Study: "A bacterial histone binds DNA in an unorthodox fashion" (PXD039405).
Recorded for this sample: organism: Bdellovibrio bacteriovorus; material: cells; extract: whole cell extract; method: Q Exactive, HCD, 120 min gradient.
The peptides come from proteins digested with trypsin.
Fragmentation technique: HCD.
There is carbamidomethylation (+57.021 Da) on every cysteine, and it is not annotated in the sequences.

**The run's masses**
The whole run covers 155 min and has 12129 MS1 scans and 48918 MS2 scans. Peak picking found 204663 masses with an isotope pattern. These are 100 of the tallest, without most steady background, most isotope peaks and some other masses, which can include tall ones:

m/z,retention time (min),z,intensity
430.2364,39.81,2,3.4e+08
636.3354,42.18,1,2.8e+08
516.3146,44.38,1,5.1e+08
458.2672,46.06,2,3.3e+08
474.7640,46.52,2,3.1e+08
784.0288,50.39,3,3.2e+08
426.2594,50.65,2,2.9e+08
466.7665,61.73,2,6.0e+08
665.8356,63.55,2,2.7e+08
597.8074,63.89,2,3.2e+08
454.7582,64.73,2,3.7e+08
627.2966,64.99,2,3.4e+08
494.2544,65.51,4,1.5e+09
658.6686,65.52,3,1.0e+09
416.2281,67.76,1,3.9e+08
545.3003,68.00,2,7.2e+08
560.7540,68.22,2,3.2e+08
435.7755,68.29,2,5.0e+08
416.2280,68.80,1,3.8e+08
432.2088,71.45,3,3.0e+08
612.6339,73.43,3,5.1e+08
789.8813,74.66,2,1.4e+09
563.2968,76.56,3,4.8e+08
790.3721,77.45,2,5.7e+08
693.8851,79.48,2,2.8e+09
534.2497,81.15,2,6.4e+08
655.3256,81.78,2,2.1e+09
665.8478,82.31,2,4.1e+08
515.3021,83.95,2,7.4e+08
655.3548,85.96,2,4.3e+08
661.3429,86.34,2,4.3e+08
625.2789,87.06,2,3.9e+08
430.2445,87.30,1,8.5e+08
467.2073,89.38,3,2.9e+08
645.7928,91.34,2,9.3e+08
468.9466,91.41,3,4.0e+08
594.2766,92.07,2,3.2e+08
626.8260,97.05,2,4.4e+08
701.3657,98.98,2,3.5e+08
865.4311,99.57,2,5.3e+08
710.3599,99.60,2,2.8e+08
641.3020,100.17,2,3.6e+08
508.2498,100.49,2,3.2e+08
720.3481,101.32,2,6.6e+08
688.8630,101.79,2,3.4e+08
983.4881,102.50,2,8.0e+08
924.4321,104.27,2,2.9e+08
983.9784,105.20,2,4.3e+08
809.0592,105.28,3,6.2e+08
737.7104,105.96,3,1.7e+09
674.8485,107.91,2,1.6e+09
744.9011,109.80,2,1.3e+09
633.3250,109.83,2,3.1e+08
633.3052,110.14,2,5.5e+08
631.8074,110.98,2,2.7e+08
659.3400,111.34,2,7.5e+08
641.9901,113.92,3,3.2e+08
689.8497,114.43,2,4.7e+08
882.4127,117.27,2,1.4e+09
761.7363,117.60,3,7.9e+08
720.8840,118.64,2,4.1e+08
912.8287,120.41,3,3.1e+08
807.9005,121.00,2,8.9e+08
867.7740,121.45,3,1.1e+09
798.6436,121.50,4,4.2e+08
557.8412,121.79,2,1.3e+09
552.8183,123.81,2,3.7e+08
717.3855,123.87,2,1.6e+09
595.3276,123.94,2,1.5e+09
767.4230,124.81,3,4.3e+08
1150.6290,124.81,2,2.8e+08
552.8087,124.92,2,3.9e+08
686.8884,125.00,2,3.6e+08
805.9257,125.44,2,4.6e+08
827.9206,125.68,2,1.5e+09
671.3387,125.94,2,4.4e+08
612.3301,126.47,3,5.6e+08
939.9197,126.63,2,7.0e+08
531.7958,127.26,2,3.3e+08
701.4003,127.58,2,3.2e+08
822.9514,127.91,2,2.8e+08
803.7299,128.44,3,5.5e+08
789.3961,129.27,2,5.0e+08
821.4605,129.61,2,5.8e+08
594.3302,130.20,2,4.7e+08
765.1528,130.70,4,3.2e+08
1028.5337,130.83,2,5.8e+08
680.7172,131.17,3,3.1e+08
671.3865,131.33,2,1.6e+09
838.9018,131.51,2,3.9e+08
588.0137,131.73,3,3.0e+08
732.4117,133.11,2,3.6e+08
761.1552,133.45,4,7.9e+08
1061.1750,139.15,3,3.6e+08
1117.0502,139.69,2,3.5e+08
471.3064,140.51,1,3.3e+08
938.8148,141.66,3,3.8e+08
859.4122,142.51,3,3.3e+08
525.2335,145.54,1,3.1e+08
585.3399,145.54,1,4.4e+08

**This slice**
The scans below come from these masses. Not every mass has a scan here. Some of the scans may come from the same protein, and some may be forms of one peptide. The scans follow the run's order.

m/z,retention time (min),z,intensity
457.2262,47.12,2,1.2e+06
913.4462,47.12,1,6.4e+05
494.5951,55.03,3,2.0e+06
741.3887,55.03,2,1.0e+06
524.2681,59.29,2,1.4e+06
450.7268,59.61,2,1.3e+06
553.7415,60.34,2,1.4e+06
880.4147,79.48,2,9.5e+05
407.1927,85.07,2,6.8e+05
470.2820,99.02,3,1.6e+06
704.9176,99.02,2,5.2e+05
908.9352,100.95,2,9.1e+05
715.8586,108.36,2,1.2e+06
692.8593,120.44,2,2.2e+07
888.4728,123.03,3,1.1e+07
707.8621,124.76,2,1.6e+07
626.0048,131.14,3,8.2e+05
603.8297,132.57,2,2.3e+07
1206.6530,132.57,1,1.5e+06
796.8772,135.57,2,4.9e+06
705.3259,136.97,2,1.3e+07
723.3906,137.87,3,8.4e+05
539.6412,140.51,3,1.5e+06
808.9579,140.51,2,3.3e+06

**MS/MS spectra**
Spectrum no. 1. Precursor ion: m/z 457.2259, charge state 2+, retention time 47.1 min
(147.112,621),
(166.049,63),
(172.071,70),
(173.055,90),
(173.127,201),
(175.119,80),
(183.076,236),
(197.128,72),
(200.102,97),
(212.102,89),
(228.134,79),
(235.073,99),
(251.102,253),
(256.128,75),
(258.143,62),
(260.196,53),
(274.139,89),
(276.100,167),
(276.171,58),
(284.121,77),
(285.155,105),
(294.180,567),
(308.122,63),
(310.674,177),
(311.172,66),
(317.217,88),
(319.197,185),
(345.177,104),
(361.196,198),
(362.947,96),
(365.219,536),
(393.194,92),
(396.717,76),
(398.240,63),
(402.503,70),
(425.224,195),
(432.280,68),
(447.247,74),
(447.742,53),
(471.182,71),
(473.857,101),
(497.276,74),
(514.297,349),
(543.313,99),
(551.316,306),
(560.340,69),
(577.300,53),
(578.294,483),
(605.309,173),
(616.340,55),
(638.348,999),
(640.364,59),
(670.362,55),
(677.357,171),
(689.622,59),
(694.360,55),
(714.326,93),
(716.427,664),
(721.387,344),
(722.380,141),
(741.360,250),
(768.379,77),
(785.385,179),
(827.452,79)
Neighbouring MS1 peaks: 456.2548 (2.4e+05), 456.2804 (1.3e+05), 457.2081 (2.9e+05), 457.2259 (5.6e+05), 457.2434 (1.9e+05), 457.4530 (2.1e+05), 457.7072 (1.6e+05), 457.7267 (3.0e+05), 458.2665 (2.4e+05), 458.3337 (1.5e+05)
Best match: GAM(ox)SSVAFK (0.99)
Fragment ions: {"y1 +K": 147.112, "y2 +F": 294.180, "y3 +A": 365.219, "y5 +SV": 551.316, "y6 +S": 638.348, "y7 +M(ox)": 785.385, "y7++": 393.194, "b3 +GAM(ox)": 276.100, "y2-H2O": 276.171, "y6-H2O++": 310.674, "y7-CH4SO": 721.387, "y7-CH4SO++": 361.196, "b3-CH4SO": 212.102, "p-CH4SO++": 425.224, "int(SSV-H2O)": 256.128, "int(SVA)": 258.143, "int(SSV)": 274.139, "int(SSVA)": 345.177}

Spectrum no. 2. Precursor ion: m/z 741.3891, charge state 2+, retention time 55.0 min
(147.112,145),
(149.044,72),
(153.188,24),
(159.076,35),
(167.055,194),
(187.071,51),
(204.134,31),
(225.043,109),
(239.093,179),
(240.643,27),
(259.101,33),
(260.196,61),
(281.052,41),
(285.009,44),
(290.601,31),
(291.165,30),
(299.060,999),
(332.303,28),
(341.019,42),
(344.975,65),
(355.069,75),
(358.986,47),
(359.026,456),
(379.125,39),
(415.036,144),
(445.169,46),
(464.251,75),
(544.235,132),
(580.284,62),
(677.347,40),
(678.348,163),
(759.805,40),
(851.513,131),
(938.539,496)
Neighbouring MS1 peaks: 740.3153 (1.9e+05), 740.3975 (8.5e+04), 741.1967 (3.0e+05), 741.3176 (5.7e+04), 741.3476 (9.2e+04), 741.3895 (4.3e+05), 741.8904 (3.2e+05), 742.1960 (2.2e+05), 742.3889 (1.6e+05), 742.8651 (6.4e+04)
Best match: DASGNVSGAGHAVVIK (0.90)
Fragment ions: {"y1 +K": 147.112, "y2 +I": 260.196, "y9": 851.513, "y10 +S": 938.539, "b2 +DA": 187.071, "b5 +SGN": 445.169, "b6 +V": 544.235, "a2": 159.076, "int(SGN)": 259.101}

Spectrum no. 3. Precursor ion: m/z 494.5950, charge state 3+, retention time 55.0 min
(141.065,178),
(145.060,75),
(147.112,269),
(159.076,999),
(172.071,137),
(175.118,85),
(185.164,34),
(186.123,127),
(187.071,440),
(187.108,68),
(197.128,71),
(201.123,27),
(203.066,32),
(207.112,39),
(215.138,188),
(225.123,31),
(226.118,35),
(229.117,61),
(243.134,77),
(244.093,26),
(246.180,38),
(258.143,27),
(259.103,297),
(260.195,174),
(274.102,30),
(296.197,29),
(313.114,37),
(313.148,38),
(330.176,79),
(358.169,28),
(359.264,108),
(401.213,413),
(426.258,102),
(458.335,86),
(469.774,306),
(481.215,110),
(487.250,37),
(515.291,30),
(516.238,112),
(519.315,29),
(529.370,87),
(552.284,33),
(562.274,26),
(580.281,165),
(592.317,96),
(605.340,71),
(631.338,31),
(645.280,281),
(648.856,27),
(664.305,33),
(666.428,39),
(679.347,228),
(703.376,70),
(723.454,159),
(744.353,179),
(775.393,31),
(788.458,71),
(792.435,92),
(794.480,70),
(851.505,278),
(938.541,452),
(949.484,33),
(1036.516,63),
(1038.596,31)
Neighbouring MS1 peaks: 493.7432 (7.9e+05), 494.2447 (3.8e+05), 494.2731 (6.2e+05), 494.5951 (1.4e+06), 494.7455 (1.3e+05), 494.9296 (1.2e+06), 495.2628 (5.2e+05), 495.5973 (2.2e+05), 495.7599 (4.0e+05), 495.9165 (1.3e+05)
Same neutral mass as scan 2, in a different charge state and at about the same time. Shared peaks include scan 2's b2, y1, y2, y9 and y10.
Best match: DASGNVSGAGHAVVIK (0.99)
Fragment ions: {"y1 +K": 147.112, "y2 +I": 260.195, "y3 +V": 359.264, "y4 +V": 458.335, "y5 +A": 529.370, "y6 +H": 666.428, "y7 +G": 723.454, "y8 +A": 794.480, "y9 +G": 851.505, "y9++": 426.258, "y10 +S": 938.541, "y10++": 469.774, "b2 +DA": 187.071, "b3 +S": 274.102, "b4-H2O": 313.114, "a2": 159.076, "int(SG)": 145.060, "int(GN)": 172.071, "int(VS)": 187.108, "int(SGN)": 259.103, "int(SGNV)": 358.169}
Likely co-fragmented peptide: ELVEDPER [z=2] - y1 175.118, b2 243.134, y3 401.213, y4 516.238, y5 645.280, y6 744.353

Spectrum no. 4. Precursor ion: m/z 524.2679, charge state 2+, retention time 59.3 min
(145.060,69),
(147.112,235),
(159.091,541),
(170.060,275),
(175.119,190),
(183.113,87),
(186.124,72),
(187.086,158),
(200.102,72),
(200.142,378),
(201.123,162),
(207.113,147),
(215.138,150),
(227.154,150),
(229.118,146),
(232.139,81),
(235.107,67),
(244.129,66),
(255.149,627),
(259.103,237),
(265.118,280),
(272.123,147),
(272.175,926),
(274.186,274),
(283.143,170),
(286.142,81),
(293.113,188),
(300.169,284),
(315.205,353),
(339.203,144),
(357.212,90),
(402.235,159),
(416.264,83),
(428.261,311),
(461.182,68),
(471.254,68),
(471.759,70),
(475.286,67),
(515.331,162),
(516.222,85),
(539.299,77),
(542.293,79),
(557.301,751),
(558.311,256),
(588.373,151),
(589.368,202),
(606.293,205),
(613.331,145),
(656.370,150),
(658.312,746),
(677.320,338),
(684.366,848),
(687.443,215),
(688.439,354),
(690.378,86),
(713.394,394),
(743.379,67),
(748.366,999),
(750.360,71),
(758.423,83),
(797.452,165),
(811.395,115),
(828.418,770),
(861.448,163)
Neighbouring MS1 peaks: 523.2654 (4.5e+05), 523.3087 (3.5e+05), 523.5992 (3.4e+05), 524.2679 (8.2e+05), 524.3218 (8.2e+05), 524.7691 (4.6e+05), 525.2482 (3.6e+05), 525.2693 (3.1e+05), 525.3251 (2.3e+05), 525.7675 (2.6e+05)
Best match: WLAAGM(ox)SPAK (0.99)
Fragment ions: {"y1 +K": 147.112, "y3 +PA": 315.205, "y4 +S": 402.235, "y6 +GM(ox)": 606.293, "y7 +A": 677.320, "y8 +A": 748.366, "y9 +L": 861.448, "b2 +WL": 300.169, "y2-NH3": 201.123, "y6-CH4SO": 542.293, "y7-CH4SO": 613.331, "y8-CH4SO": 684.366, "y9-CH4SO": 797.452, "a2": 272.175, "int(AAG)": 200.102, "imm. W": 159.091}
Likely co-fragmented peptide: SGNVVIATGVK [z=2] - b2 145.060, b3 259.103, y5 475.286, y6 588.373, y7 687.443

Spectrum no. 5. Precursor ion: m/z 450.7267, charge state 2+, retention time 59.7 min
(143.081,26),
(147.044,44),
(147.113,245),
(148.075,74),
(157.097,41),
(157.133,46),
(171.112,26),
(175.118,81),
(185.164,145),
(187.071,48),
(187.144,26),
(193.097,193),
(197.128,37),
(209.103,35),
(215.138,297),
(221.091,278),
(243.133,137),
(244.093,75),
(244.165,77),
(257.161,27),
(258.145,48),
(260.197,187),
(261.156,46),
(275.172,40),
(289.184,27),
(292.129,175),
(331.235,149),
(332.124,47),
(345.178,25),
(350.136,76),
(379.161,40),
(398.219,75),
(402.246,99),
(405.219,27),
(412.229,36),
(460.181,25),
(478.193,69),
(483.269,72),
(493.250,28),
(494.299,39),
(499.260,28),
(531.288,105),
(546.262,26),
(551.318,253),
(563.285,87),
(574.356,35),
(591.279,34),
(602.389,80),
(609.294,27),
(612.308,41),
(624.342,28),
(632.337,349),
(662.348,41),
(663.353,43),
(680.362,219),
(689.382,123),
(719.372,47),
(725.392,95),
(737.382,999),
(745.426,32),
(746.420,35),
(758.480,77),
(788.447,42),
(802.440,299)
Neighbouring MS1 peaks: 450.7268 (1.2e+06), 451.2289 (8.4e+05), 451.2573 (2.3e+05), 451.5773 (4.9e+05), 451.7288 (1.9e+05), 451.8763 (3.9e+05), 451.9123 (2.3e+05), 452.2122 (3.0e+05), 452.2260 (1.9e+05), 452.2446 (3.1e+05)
Best match: YGEGYALK (0.99)
Fragment ions: {"y1 +K": 147.113, "y2 +L": 260.197, "y3 +A": 331.235, "y4 +Y": 494.299, "y5 +G": 551.318, "y6 +E": 680.362, "y7 +G": 737.382, "b2 +YG": 221.091, "b3 +E": 350.136, "y6-H2O": 662.348, "y7-H2O": 719.372, "b3-H2O": 332.124, "a2": 193.097, "int(GE)": 187.071, "int(GEG)": 244.093, "int(GYA)": 292.129}

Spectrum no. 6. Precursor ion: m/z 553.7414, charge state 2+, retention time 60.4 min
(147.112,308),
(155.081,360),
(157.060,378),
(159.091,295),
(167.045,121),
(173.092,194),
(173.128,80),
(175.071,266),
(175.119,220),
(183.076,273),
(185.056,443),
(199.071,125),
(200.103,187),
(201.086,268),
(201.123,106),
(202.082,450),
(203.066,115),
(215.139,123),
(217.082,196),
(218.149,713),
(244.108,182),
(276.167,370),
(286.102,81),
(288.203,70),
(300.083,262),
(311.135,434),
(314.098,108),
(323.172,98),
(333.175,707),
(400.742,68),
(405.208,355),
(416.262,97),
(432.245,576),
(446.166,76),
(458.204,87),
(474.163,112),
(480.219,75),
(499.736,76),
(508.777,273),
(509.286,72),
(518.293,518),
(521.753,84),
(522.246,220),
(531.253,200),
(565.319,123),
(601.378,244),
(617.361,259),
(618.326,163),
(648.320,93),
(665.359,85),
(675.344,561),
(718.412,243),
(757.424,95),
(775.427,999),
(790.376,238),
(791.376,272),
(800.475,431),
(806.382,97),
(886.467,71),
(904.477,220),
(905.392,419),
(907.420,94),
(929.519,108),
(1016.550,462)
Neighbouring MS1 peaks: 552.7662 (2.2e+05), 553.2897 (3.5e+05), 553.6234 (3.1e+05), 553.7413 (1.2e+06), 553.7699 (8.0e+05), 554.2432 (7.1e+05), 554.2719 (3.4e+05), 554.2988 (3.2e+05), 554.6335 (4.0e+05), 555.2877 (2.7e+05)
Best match: SNDDGWVDAK (0.99)
Fragment ions: {"y1 +K": 147.112, "y2 +A": 218.149, "y3 +D": 333.175, "y4 +V": 432.245, "y5 +W": 618.326, "y6 +G": 675.344, "y7 +D": 790.376, "y8 +D": 905.392, "b2 +SN": 202.082, "y2-NH3": 201.123, "b2-NH3": 185.056, "b3-NH3": 300.083, "int(DGWV)": 458.204, "int(DDGW)": 474.163, "imm. W": 159.091}
Likely co-fragmented peptide: DSEGTVLETR [z=2] - y1 175.119, b2 203.066, y2 276.167, y3 405.208, y4 518.293, y5 617.361, y6 718.412, y7 775.427, y8 904.477

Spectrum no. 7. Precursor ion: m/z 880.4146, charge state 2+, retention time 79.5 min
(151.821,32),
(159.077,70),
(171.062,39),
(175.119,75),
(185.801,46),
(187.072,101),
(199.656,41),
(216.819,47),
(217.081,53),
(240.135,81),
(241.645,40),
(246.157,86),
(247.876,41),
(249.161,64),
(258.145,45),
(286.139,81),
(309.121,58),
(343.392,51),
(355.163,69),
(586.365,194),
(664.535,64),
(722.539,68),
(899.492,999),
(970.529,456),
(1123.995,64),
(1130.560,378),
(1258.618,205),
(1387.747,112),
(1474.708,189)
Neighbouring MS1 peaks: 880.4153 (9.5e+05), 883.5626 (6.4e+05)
Best match: DAVSEQCAPTDQIVAR (0.99)
Fragment ions: {"y1 +R": 175.119, "y2 +A": 246.157, "y5 +QIV": 586.365, "y8 +PTD": 899.492, "y9 +A": 970.529, "y10 +C": 1130.560, "y11 +Q": 1258.618, "b2 +DA": 187.072, "b3 +V": 286.139, "b4-H2O": 355.163, "a2": 159.077, "a3": 258.145, "int(SE)": 217.081}

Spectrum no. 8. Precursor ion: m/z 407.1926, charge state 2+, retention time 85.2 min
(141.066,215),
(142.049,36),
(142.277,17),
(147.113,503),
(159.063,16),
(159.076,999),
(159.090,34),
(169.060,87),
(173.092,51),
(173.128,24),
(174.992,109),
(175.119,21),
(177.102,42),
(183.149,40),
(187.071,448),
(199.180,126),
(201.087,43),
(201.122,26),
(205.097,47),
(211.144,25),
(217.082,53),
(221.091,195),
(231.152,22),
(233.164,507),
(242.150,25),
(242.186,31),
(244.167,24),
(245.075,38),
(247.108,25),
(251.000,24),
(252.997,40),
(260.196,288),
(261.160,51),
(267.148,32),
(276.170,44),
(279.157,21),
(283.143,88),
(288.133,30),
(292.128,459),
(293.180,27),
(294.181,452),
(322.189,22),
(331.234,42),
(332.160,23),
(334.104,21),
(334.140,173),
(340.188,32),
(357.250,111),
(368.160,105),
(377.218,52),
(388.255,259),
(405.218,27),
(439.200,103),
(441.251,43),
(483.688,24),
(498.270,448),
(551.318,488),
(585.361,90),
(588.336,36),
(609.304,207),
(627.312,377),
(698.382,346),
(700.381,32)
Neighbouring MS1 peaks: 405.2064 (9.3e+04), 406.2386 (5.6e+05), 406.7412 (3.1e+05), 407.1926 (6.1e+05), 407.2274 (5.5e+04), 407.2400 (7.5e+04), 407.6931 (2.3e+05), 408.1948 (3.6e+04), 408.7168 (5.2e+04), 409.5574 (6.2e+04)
Best match: DAEGFFK (0.99)
Fragment ions: {"y1 +K": 147.113, "y2 +F": 294.181, "y3 +F": 441.251, "y4 +G": 498.270, "y5 +E": 627.312, "b2 +DA": 187.071, "y2-H2O": 276.170, "y5-H2O": 609.304, "b2-H2O": 169.060, "a2": 159.076, "int(AE-CO)": 173.092, "int(GF-CO)": 177.102, "int(AE)": 201.087, "int(GF)": 205.097, "int(EGF)": 334.140}
Likely co-fragmented peptide: LFYGALK [z=2] - y2 260.196, b2 261.160, y3 331.234, y4 388.255, y5 551.318, y6 698.382

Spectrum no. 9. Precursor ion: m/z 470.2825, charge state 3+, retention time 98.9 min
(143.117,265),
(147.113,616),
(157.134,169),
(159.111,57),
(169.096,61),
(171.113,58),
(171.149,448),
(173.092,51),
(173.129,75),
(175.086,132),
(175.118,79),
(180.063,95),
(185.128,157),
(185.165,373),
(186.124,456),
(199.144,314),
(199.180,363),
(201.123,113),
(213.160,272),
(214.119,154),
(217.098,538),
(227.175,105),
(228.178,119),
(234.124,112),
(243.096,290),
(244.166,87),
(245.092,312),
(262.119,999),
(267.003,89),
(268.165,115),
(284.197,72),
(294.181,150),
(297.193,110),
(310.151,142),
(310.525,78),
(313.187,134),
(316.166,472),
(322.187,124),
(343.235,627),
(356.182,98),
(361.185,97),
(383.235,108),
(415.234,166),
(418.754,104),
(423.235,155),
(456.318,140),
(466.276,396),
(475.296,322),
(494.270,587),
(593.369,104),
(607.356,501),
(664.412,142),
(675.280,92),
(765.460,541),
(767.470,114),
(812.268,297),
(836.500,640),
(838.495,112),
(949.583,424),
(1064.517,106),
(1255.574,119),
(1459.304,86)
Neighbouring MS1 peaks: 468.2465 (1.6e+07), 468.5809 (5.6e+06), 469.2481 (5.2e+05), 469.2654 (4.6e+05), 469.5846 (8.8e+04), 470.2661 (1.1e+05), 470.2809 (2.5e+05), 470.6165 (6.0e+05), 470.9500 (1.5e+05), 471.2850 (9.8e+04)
Best match: FNVVLATAHLPVK (0.99)
Fragment ions: {"y1 +K": 147.113, "y3 +PV": 343.235, "y4 +L": 456.318, "y5++ +H": 297.193, "y6 +A": 664.412, "y7 +T": 765.460, "y7++": 383.235, "y8 +A": 836.500, "y8++": 418.754, "y9 +L": 949.583, "y9++": 475.296, "b2 +FN": 262.119, "b3 +V": 361.185, "b2-NH3": 245.092, "a2": 234.124, "int(VLA)": 284.197, "int(TAH)": 310.151, "int(NVV)": 313.187, "int(AHL)": 322.187, "int(TAHL)": 423.235}

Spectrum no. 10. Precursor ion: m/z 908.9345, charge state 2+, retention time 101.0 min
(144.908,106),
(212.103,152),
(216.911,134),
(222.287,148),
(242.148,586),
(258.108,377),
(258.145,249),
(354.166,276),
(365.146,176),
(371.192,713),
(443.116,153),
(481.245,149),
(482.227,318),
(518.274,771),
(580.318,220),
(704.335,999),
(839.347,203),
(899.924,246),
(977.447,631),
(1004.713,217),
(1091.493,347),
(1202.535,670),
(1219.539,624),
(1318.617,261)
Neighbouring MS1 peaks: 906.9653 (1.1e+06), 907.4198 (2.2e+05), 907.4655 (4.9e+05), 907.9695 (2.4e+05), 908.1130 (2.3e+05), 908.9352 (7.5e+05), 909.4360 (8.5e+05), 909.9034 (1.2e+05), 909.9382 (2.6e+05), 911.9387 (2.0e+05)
Best match: QELQVQNSWGEGWQK (0.99)
Fragment ions: {"y4": 518.274, "y6 +GE": 704.335, "y8 +SW": 977.447, "y9 +N": 1091.493, "y10 +Q": 1219.539, "y11 +V": 1318.617, "b2 +QE": 258.108, "b3 +L": 371.192, "y2-NH3": 258.145, "b3-NH3": 354.166, "b4-H2O": 481.245, "b4-NH3": 482.227, "p-H2O++": 899.924, "int(LQ)": 242.148}

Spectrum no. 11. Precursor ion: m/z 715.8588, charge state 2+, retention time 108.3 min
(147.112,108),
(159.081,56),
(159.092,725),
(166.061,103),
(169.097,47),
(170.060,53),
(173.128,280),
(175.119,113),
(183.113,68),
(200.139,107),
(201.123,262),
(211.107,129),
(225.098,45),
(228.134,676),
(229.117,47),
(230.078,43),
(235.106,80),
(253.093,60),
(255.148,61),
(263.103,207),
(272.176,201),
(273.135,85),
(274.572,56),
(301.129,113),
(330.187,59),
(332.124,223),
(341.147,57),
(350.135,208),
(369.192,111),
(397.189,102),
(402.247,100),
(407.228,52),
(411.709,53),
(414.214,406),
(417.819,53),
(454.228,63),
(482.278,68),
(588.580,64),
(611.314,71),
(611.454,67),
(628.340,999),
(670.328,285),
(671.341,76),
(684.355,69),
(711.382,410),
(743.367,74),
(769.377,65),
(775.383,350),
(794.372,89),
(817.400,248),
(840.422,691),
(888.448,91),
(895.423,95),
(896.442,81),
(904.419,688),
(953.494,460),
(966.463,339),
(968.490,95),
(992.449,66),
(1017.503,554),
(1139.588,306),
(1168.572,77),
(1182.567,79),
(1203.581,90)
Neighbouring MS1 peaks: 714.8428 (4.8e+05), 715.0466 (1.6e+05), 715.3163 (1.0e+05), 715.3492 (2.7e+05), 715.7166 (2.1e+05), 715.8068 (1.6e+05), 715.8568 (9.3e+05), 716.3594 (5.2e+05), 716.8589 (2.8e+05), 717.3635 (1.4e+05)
Best match: INWLEM(ox)PENIR (0.99)
Fragment ions: {"y1 +R": 175.119, "y3 +NI": 402.247, "y5 +PE": 628.340, "y6 +M(ox)": 775.383, "y7 +E": 904.419, "y8 +L": 1017.503, "y9 +W": 1203.581, "b2 +IN": 228.134, "b3 +W": 414.214, "y5-NH3": 611.314, "y6-CH4SO": 711.382, "y7-CH4SO": 840.422, "y9-CH4SO": 1139.588, "b2-NH3": 211.107, "b3-NH3": 397.189, "a2": 200.139, "int(NW-CO)": 273.135, "int(NW)": 301.129, "int(PEN)": 341.147, "int(PENI)": 454.228, "imm. W": 159.092}

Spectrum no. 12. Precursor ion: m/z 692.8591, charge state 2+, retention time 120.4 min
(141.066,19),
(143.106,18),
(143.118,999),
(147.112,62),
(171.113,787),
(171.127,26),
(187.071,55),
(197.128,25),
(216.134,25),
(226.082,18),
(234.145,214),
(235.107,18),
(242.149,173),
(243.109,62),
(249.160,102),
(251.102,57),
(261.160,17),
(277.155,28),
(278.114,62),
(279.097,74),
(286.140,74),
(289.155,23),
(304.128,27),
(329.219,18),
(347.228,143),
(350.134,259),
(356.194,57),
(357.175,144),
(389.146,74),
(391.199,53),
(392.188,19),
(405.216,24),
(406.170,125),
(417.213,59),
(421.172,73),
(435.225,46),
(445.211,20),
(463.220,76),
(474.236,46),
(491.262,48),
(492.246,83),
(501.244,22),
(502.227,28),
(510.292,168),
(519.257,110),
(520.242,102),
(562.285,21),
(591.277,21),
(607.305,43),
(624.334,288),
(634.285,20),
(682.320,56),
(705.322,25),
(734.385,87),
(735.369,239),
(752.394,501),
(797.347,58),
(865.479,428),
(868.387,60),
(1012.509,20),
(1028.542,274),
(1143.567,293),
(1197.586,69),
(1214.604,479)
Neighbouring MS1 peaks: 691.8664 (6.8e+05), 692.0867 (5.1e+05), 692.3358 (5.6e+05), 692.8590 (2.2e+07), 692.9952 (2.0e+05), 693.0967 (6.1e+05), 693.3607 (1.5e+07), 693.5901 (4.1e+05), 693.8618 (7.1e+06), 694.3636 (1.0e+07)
Best match: AVADYIQNYLSK (0.99)
Fragment ions: {"y1 +K": 147.112, "y2 +S": 234.145, "y3 +L": 347.228, "y4 +Y": 510.292, "y5 +N": 624.334, "y6 +Q": 752.394, "y7 +I": 865.479, "y8 +Y": 1028.542, "y9 +D": 1143.567, "y10 +A": 1214.604, "b2 +AV": 171.113, "b3 +A": 242.149, "b4 +D": 357.175, "b5 +Y": 520.242, "y2-H2O": 216.134, "y3-H2O": 329.219, "y5-NH3": 607.305, "y6-H2O": 734.385, "y6-NH3": 735.369, "y10-NH3": 1197.586, "b5-H2O": 502.227, "a2": 143.118, "a5": 492.246, "int(AD)": 187.071, "int(QN)": 243.109, "int(YI-CO)": 249.160, "int(DY-CO)": 251.102, "int(YI)": 277.155, "int(NY)": 278.114, "int(DY)": 279.097, "int(VAD)": 286.140, "int(ADY)": 350.134, "int(IQN)": 356.194, "int(NYL)": 391.199, "int(YIQ)": 405.216, "int(QNY)": 406.170, "int(ADYI)": 463.220, "int(YIQN)": 519.257}

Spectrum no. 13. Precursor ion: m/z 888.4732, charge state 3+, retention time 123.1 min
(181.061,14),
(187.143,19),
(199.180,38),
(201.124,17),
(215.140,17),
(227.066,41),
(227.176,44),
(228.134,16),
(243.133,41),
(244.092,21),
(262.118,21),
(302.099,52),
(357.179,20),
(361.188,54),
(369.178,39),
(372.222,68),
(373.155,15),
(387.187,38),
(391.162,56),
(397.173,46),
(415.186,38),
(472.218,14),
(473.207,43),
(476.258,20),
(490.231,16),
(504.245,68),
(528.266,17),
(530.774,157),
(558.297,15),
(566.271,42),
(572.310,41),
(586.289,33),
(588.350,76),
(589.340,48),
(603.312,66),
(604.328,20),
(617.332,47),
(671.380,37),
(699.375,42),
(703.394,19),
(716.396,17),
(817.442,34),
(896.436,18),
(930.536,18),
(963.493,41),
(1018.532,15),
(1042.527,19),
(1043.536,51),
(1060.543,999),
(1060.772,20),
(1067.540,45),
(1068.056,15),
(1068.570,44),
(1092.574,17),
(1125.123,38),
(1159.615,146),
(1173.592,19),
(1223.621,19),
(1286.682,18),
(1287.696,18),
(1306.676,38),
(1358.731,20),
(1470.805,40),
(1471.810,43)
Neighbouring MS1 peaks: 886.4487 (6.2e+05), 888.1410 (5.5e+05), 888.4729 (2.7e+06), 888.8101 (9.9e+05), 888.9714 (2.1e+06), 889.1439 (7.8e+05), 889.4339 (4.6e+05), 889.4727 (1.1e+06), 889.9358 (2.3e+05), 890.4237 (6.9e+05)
Best match: none found

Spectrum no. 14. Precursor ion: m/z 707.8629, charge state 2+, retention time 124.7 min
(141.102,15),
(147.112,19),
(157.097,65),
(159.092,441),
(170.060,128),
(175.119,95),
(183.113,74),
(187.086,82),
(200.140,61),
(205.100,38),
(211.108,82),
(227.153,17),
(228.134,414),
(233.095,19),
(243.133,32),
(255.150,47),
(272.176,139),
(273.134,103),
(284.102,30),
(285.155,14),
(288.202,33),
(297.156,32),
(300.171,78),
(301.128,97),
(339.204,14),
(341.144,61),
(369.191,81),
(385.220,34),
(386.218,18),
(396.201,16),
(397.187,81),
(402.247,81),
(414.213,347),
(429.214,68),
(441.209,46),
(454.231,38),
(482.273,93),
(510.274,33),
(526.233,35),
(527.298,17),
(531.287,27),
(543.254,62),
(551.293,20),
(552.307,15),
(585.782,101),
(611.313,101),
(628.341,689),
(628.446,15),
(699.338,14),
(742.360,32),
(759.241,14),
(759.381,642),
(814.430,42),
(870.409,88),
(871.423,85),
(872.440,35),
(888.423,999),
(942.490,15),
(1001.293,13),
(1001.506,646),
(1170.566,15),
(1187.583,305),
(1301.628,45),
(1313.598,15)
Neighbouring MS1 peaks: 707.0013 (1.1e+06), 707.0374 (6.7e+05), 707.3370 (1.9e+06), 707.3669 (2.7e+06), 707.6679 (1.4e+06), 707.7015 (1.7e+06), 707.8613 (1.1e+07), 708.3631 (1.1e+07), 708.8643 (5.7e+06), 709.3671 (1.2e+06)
Compared with scan 11, this peptide measures about 15.99 Da lighter. Shared peaks include scan 11's b2, b3, y1, y3 and y5. Shifted by that mass: that scan's y6 to 759.381, y7 to 888.423, y8 to 1001.506, y9 to 1187.583.
Best match: INWLEMPENIR (0.99)
Fragment ions: {"y1 +R": 175.119, "y2 +I": 288.202, "y3 +N": 402.247, "y4 +E": 531.287, "y5 +P": 628.341, "y6 +M": 759.381, "y7 +E": 888.423, "y8 +L": 1001.506, "y9 +W": 1187.583, "y10 +N": 1301.628, "b2 +IN": 228.134, "b3 +W": 414.213, "b4 +L": 527.298, "y3-NH3": 385.220, "y5-NH3": 611.313, "y6-NH3": 742.360, "y7-H2O": 870.409, "y9-NH3": 1170.566, "y9-NH3++": 585.782, "b2-NH3": 211.108, "b3-H2O": 396.201, "b3-NH3": 397.187, "b4-NH3": 510.274, "a2": 200.140, "a3": 386.218, "int(LE)": 243.133, "int(WL-CO)": 272.176, "int(NW-CO)": 273.134, "int(WL)": 300.171, "int(NW)": 301.128, "int(PEN)": 341.144, "int(WLE)": 429.214, "int(PENI)": 454.231, "int(NWLE)": 543.254, "imm. W": 159.092}

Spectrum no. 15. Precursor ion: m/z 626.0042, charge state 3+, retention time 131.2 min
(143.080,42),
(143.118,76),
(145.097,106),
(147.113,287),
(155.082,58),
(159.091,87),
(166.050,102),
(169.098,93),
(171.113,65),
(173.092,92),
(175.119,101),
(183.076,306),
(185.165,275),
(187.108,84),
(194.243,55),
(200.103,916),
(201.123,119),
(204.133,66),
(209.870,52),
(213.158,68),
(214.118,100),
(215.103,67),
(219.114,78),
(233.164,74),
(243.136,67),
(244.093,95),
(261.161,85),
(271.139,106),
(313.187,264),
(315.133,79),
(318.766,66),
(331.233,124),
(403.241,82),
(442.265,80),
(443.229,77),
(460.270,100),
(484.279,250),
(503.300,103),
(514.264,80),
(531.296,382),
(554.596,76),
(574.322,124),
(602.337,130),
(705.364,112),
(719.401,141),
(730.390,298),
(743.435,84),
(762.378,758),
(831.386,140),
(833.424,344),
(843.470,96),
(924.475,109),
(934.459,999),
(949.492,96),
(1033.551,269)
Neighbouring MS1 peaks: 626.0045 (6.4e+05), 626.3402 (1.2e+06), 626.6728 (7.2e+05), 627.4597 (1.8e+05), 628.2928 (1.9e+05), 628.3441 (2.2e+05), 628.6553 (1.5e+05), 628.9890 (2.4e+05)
Best match: AQLFAAQLVTAGMNEALK (0.99)
Fragment ions: {"y1 +K": 147.113, "y3 +AL": 331.233, "y4 +E": 460.270, "y5 +N": 574.322, "y6 +M": 705.364, "y7 +G": 762.378, "y8 +A": 833.424, "y9 +T": 934.459, "y10 +V": 1033.551, "b2 +AQ": 200.103, "b3 +L": 313.187, "b5 +FA": 531.296, "b6 +A": 602.337, "b7 +Q": 730.390, "b8 +L": 843.470, "y4-H2O": 442.265, "b2-NH3": 183.076, "b4-NH3": 443.229, "b5-NH3": 514.264, "a5": 503.300, "int(AA)": 143.080, "int(TA-CO)": 145.097, "int(TA-H2O)": 155.082, "int(TA)": 173.092, "int(LV-CO)": 185.165, "int(VT)": 201.123, "int(LV)": 213.158, "int(FA)": 219.114, "int(LF-CO)": 233.164, "int(NE)": 244.093, "int(LF)": 261.161, "int(AAQ)": 271.139}

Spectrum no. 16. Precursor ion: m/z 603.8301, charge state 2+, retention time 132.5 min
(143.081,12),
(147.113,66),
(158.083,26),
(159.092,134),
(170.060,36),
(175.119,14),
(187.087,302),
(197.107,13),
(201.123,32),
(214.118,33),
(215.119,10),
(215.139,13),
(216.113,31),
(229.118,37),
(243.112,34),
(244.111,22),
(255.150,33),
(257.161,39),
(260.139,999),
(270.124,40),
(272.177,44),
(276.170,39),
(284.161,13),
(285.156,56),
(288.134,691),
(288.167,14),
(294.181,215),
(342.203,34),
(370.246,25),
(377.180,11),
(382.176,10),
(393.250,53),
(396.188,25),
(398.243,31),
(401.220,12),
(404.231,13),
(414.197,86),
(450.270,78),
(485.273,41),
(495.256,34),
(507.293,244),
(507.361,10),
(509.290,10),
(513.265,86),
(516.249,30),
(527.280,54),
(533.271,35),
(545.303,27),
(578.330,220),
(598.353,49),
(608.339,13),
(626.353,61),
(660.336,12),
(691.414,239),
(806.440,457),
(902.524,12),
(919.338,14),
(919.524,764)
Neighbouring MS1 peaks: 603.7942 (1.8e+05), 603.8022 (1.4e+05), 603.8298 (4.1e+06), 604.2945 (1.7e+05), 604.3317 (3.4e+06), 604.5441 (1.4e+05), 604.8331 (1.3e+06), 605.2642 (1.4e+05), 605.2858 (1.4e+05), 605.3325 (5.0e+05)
Best match: TWLDLAGGVFK (0.99)
Fragment ions: {"y1 +K": 147.113, "y2 +F": 294.181, "y3 +V": 393.250, "y4 +G": 450.270, "y5 +G": 507.293, "y6 +A": 578.330, "y7 +L": 691.414, "y8 +D": 806.440, "y9 +L": 919.524, "b2 +TW": 288.134, "b3 +L": 401.220, "b4 +D": 516.249, "y2-H2O": 276.170, "b2-H2O": 270.124, "a2": 260.139, "int(LD-CO)": 201.123, "int(GGV)": 214.118, "int(LD)": 229.118, "int(AGGV)": 285.156, "int(LDL)": 342.203, "imm. W": 159.092}

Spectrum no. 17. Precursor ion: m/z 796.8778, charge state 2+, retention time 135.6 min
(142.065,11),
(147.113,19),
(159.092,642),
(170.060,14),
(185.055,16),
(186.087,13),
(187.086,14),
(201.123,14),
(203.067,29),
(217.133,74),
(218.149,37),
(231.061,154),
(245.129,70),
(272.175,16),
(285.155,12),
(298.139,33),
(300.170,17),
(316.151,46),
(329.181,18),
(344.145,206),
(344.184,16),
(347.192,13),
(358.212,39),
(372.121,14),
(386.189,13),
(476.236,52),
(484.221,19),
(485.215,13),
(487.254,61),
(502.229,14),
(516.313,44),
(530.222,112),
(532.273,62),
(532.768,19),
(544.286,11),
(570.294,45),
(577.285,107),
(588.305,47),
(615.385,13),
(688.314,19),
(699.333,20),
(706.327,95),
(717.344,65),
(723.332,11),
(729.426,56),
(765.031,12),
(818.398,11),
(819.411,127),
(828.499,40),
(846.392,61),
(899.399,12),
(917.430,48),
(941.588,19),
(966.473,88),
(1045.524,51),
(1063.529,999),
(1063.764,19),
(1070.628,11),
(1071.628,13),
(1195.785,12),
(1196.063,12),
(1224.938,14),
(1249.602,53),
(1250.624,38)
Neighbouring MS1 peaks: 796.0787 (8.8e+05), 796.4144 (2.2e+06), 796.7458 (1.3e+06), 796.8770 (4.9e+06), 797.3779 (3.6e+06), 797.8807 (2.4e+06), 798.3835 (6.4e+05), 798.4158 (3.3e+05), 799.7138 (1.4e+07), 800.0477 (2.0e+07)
Best match: DDLWPFLETEEAK (0.99)
Fragment ions: {"y1 +K": 147.113, "y2 +A": 218.149, "y3 +E": 347.192, "y4 +E": 476.236, "y5 +T": 577.285, "y6 +E": 706.327, "y7 +L": 819.411, "y8 +F": 966.473, "y9 +P": 1063.529, "y9++": 532.273, "y10 +W": 1249.602, "b2 +DD": 231.061, "b3 +L": 344.145, "b4 +W": 530.222, "y2-NH3": 201.123, "y3-H2O": 329.181, "y6-H2O": 688.314, "y9-H2O": 1045.524, "a2": 203.067, "a3": 316.151, "a4": 502.229, "int(PF-CO)": 217.133, "int(PF)": 245.129, "int(LW-CO)": 272.175, "int(LW)": 300.170, "int(LET)": 344.184, "int(PFL)": 358.212, "int(PFLE)": 487.254, "int(PFLET)": 588.305, "int(PFLETE)": 717.344, "imm. W": 159.092}

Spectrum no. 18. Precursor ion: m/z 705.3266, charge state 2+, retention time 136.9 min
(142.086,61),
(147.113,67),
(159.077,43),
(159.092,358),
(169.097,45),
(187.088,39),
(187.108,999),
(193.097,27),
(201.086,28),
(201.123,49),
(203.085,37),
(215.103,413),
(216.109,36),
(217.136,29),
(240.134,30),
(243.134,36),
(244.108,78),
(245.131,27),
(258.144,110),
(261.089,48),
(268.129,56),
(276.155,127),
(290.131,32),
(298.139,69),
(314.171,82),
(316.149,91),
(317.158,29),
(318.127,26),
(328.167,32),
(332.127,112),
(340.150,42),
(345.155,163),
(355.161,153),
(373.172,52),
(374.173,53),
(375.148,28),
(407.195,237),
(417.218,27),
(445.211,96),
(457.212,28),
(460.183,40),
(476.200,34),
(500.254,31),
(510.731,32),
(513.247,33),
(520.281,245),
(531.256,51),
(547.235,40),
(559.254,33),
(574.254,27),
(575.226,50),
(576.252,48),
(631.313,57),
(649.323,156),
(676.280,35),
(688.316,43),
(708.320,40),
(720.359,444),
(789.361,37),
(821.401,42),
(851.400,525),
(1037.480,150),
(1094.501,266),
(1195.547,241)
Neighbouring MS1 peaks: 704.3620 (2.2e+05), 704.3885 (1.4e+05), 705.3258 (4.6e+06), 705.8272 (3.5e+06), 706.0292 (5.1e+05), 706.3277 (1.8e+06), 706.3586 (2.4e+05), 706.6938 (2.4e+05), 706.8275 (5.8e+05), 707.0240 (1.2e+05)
Best match: DVTGWMAELMEK (0.99)
Fragment ions: {"y1 +K": 147.113, "y2 +E": 276.155, "y3 +M": 407.195, "y4 +L": 520.281, "y5 +E": 649.323, "y6 +A": 720.359, "y7 +M": 851.400, "y8 +W": 1037.480, "y9 +G": 1094.501, "y10 +T": 1195.547, "b2 +DV": 215.103, "b3 +T": 316.149, "b4 +G": 373.172, "b5 +W": 559.254, "y2-H2O": 258.144, "y5-H2O": 631.313, "y8-NH3++": 510.731, "b3-H2O": 298.139, "b4-H2O": 355.161, "a2": 187.108, "a5": 531.256, "int(TG)": 159.077, "int(AE)": 201.086, "int(VT)": 201.123, "int(MA)": 203.085, "int(LM-CO)": 217.136, "int(EL)": 243.134, "int(GW)": 244.108, "int(LM)": 245.131, "int(ME)": 261.089, "int(WM-CO)": 290.131, "int(AEL)": 314.171, "int(WM)": 318.127, "int(MAE)": 332.127, "int(TGW)": 345.155, "int(ELM)": 374.173, "int(GWM)": 375.148, "int(MAEL)": 445.211, "int(TGWM)": 476.200, "imm. W": 159.092, "b2 isotope": 216.109}

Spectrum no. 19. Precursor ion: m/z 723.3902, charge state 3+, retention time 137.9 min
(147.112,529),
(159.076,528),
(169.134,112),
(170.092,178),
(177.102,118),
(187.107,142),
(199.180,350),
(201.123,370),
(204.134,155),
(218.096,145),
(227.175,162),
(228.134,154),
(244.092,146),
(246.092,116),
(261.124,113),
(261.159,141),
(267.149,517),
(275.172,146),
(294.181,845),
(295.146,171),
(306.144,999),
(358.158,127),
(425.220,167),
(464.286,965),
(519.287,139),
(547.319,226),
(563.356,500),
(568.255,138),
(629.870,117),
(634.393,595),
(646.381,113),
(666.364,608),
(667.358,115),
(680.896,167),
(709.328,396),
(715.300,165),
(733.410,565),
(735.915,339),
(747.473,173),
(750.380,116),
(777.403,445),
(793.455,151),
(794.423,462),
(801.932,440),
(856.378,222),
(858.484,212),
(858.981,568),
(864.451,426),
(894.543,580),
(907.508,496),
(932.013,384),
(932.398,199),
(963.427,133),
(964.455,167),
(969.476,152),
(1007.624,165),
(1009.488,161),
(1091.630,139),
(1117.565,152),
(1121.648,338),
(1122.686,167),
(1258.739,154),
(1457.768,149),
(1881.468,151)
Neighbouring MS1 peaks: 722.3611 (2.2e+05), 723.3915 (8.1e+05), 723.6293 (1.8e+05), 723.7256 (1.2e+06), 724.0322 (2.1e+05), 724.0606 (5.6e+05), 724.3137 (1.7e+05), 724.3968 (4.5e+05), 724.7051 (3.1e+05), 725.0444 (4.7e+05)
Best match: TGFFLDQTHNIFLAVGLFK (0.99)
Fragment ions: {"y1 +K": 147.112, "y2 +F": 294.181, "y3++ +L": 204.134, "y4 +G": 464.286, "y5 +V": 563.356, "y6 +A": 634.393, "y7 +L": 747.473, "y8 +F": 894.543, "y9 +I": 1007.624, "y11 +HN": 1258.739, "y11++": 629.870, "y14++ +DQT": 801.932, "y15++ +L": 858.484, "y16++ +F": 932.013, "b2 +TG": 159.076, "b3 +F": 306.144, "y13-NH3++": 735.915, "int(NI)": 228.134, "int(DQ)": 244.092, "int(FL)": 261.159, "int(FF-CO)": 267.149, "int(FF)": 295.146}

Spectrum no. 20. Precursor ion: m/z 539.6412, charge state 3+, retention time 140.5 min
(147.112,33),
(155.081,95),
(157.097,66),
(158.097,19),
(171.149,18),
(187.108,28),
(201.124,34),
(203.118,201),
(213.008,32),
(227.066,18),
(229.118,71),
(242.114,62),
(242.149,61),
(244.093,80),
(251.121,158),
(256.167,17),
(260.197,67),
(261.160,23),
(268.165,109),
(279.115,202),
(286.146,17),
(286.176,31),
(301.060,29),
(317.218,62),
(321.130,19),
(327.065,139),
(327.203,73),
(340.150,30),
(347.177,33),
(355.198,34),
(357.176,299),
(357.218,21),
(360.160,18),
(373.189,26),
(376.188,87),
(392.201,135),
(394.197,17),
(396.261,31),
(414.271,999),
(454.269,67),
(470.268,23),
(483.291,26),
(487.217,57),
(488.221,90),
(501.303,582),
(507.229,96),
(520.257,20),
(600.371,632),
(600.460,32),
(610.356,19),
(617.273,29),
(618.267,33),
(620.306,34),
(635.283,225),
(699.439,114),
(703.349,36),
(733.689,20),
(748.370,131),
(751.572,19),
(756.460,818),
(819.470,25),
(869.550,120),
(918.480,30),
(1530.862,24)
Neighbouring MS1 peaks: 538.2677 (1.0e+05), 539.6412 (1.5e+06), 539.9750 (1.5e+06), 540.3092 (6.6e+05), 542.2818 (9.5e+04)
Best match: FMLQDLLGVVSPGLK (0.99)
Fragment ions: {"y1 +K": 147.112, "y2 +L": 260.197, "y3 +G": 317.218, "y4 +P": 414.271, "y5 +S": 501.303, "y6 +V": 600.371, "y7 +V": 699.439, "y8 +G": 756.460, "y9 +L": 869.550, "b2 +FM": 279.115, "b3 +L": 392.201, "b4 +Q": 520.257, "b5 +D": 635.283, "b6 +L": 748.370, "b8 +LG": 918.480, "y4-H2O": 396.261, "y5-H2O": 483.291, "y5-H2O++": 242.149, "b5-H2O": 617.273, "a2": 251.121, "int(PG)": 155.081, "int(GV)": 157.097, "int(VS)": 187.108, "int(DL-CO)": 201.124, "int(DL)": 229.118, "int(SPG)": 242.114, "int(QD)": 244.093, "int(GVV)": 256.167, "int(PGL)": 268.165, "int(VVS)": 286.176, "int(SPGL)": 355.198, "int(LQD)": 357.176, "int(MLQ)": 373.189}

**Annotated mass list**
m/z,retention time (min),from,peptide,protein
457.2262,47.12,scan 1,GAM(ox)SSVAFK,rfaD
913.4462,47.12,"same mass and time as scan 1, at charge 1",GAM(ox)SSVAFK,rfaD
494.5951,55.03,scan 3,DASGNVSGAGHAVVIK,Peptidase C1A papain C-terminal domain-containing protein (Q6MRJ5)
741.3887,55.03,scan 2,DASGNVSGAGHAVVIK,Peptidase C1A papain C-terminal domain-containing protein (Q6MRJ5)
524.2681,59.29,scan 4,WLAAGM(ox)SPAK,rfaD
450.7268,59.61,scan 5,YGEGYALK,Peptidase C1A papain C-terminal domain-containing protein (Q6MRJ5)
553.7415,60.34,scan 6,SNDDGWVDAK,Peptidase C1A papain C-terminal domain-containing protein (Q6MRJ5)
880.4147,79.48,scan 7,DAVSEQCAPTDQIVAR,Peptidase C1A papain C-terminal domain-containing protein (Q6MRJ5)
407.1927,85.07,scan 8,DAEGFFK,SAM-dependent methyltransferase (Q6MI77)
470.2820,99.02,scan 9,FNVVLATAHLPVK,pdxA
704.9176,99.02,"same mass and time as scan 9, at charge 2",FNVVLATAHLPVK,pdxA
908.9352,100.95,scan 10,QELQVQNSWGEGWQK,Peptidase C1A papain C-terminal domain-containing protein (Q6MRJ5)
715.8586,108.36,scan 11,INWLEM(ox)PENIR,rfaD
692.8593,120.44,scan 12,AVADYIQNYLSK,rfaD
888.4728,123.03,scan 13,no label,-
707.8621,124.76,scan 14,INWLEMPENIR,rfaD
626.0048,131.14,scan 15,AQLFAAQLVTAGMNEALK,SAM-dependent methyltransferase (Q6MI77)
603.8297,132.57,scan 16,TWLDLAGGVFK,rfaD
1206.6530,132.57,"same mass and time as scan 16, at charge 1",TWLDLAGGVFK,rfaD
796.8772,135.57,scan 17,DDLWPFLETEEAK,rfaD
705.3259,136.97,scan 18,DVTGWMAELMEK,rfaD
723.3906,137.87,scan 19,TGFFLDQTHNIFLAVGLFK,SAM-dependent methyltransferase (Q6MI77)
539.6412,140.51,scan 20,FMLQDLLGVVSPGLK,cstA
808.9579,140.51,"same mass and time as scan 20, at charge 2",FMLQDLLGVVSPGLK,cstA

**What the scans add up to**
- Scans 1, 4, 11, 12, 14, 16, 17 and 18: 7 peptides of ADP-L-glycero-D-manno-heptose-6-epimerase (rfaD, Q6MHK5). These scans cover residues 53-65, 179-187, 222-233, 249-259, 267-277, 291-300 and 306-317 of its 322 residues.
- Scans 2, 3, 5, 6, 7 and 10: 5 peptides of Peptidase C1A papain C-terminal domain-containing protein (Bd0084, Q6MRJ5). These scans cover residues 31-38, 136-151, 300-315 and 329-353 of its 373 residues.
- Scans 8, 15 and 19: 3 peptides of SAM-dependent methyltransferase (Bd3292, Q6MI77). These scans cover residues 128-152 and 231-249 of its 434 residues.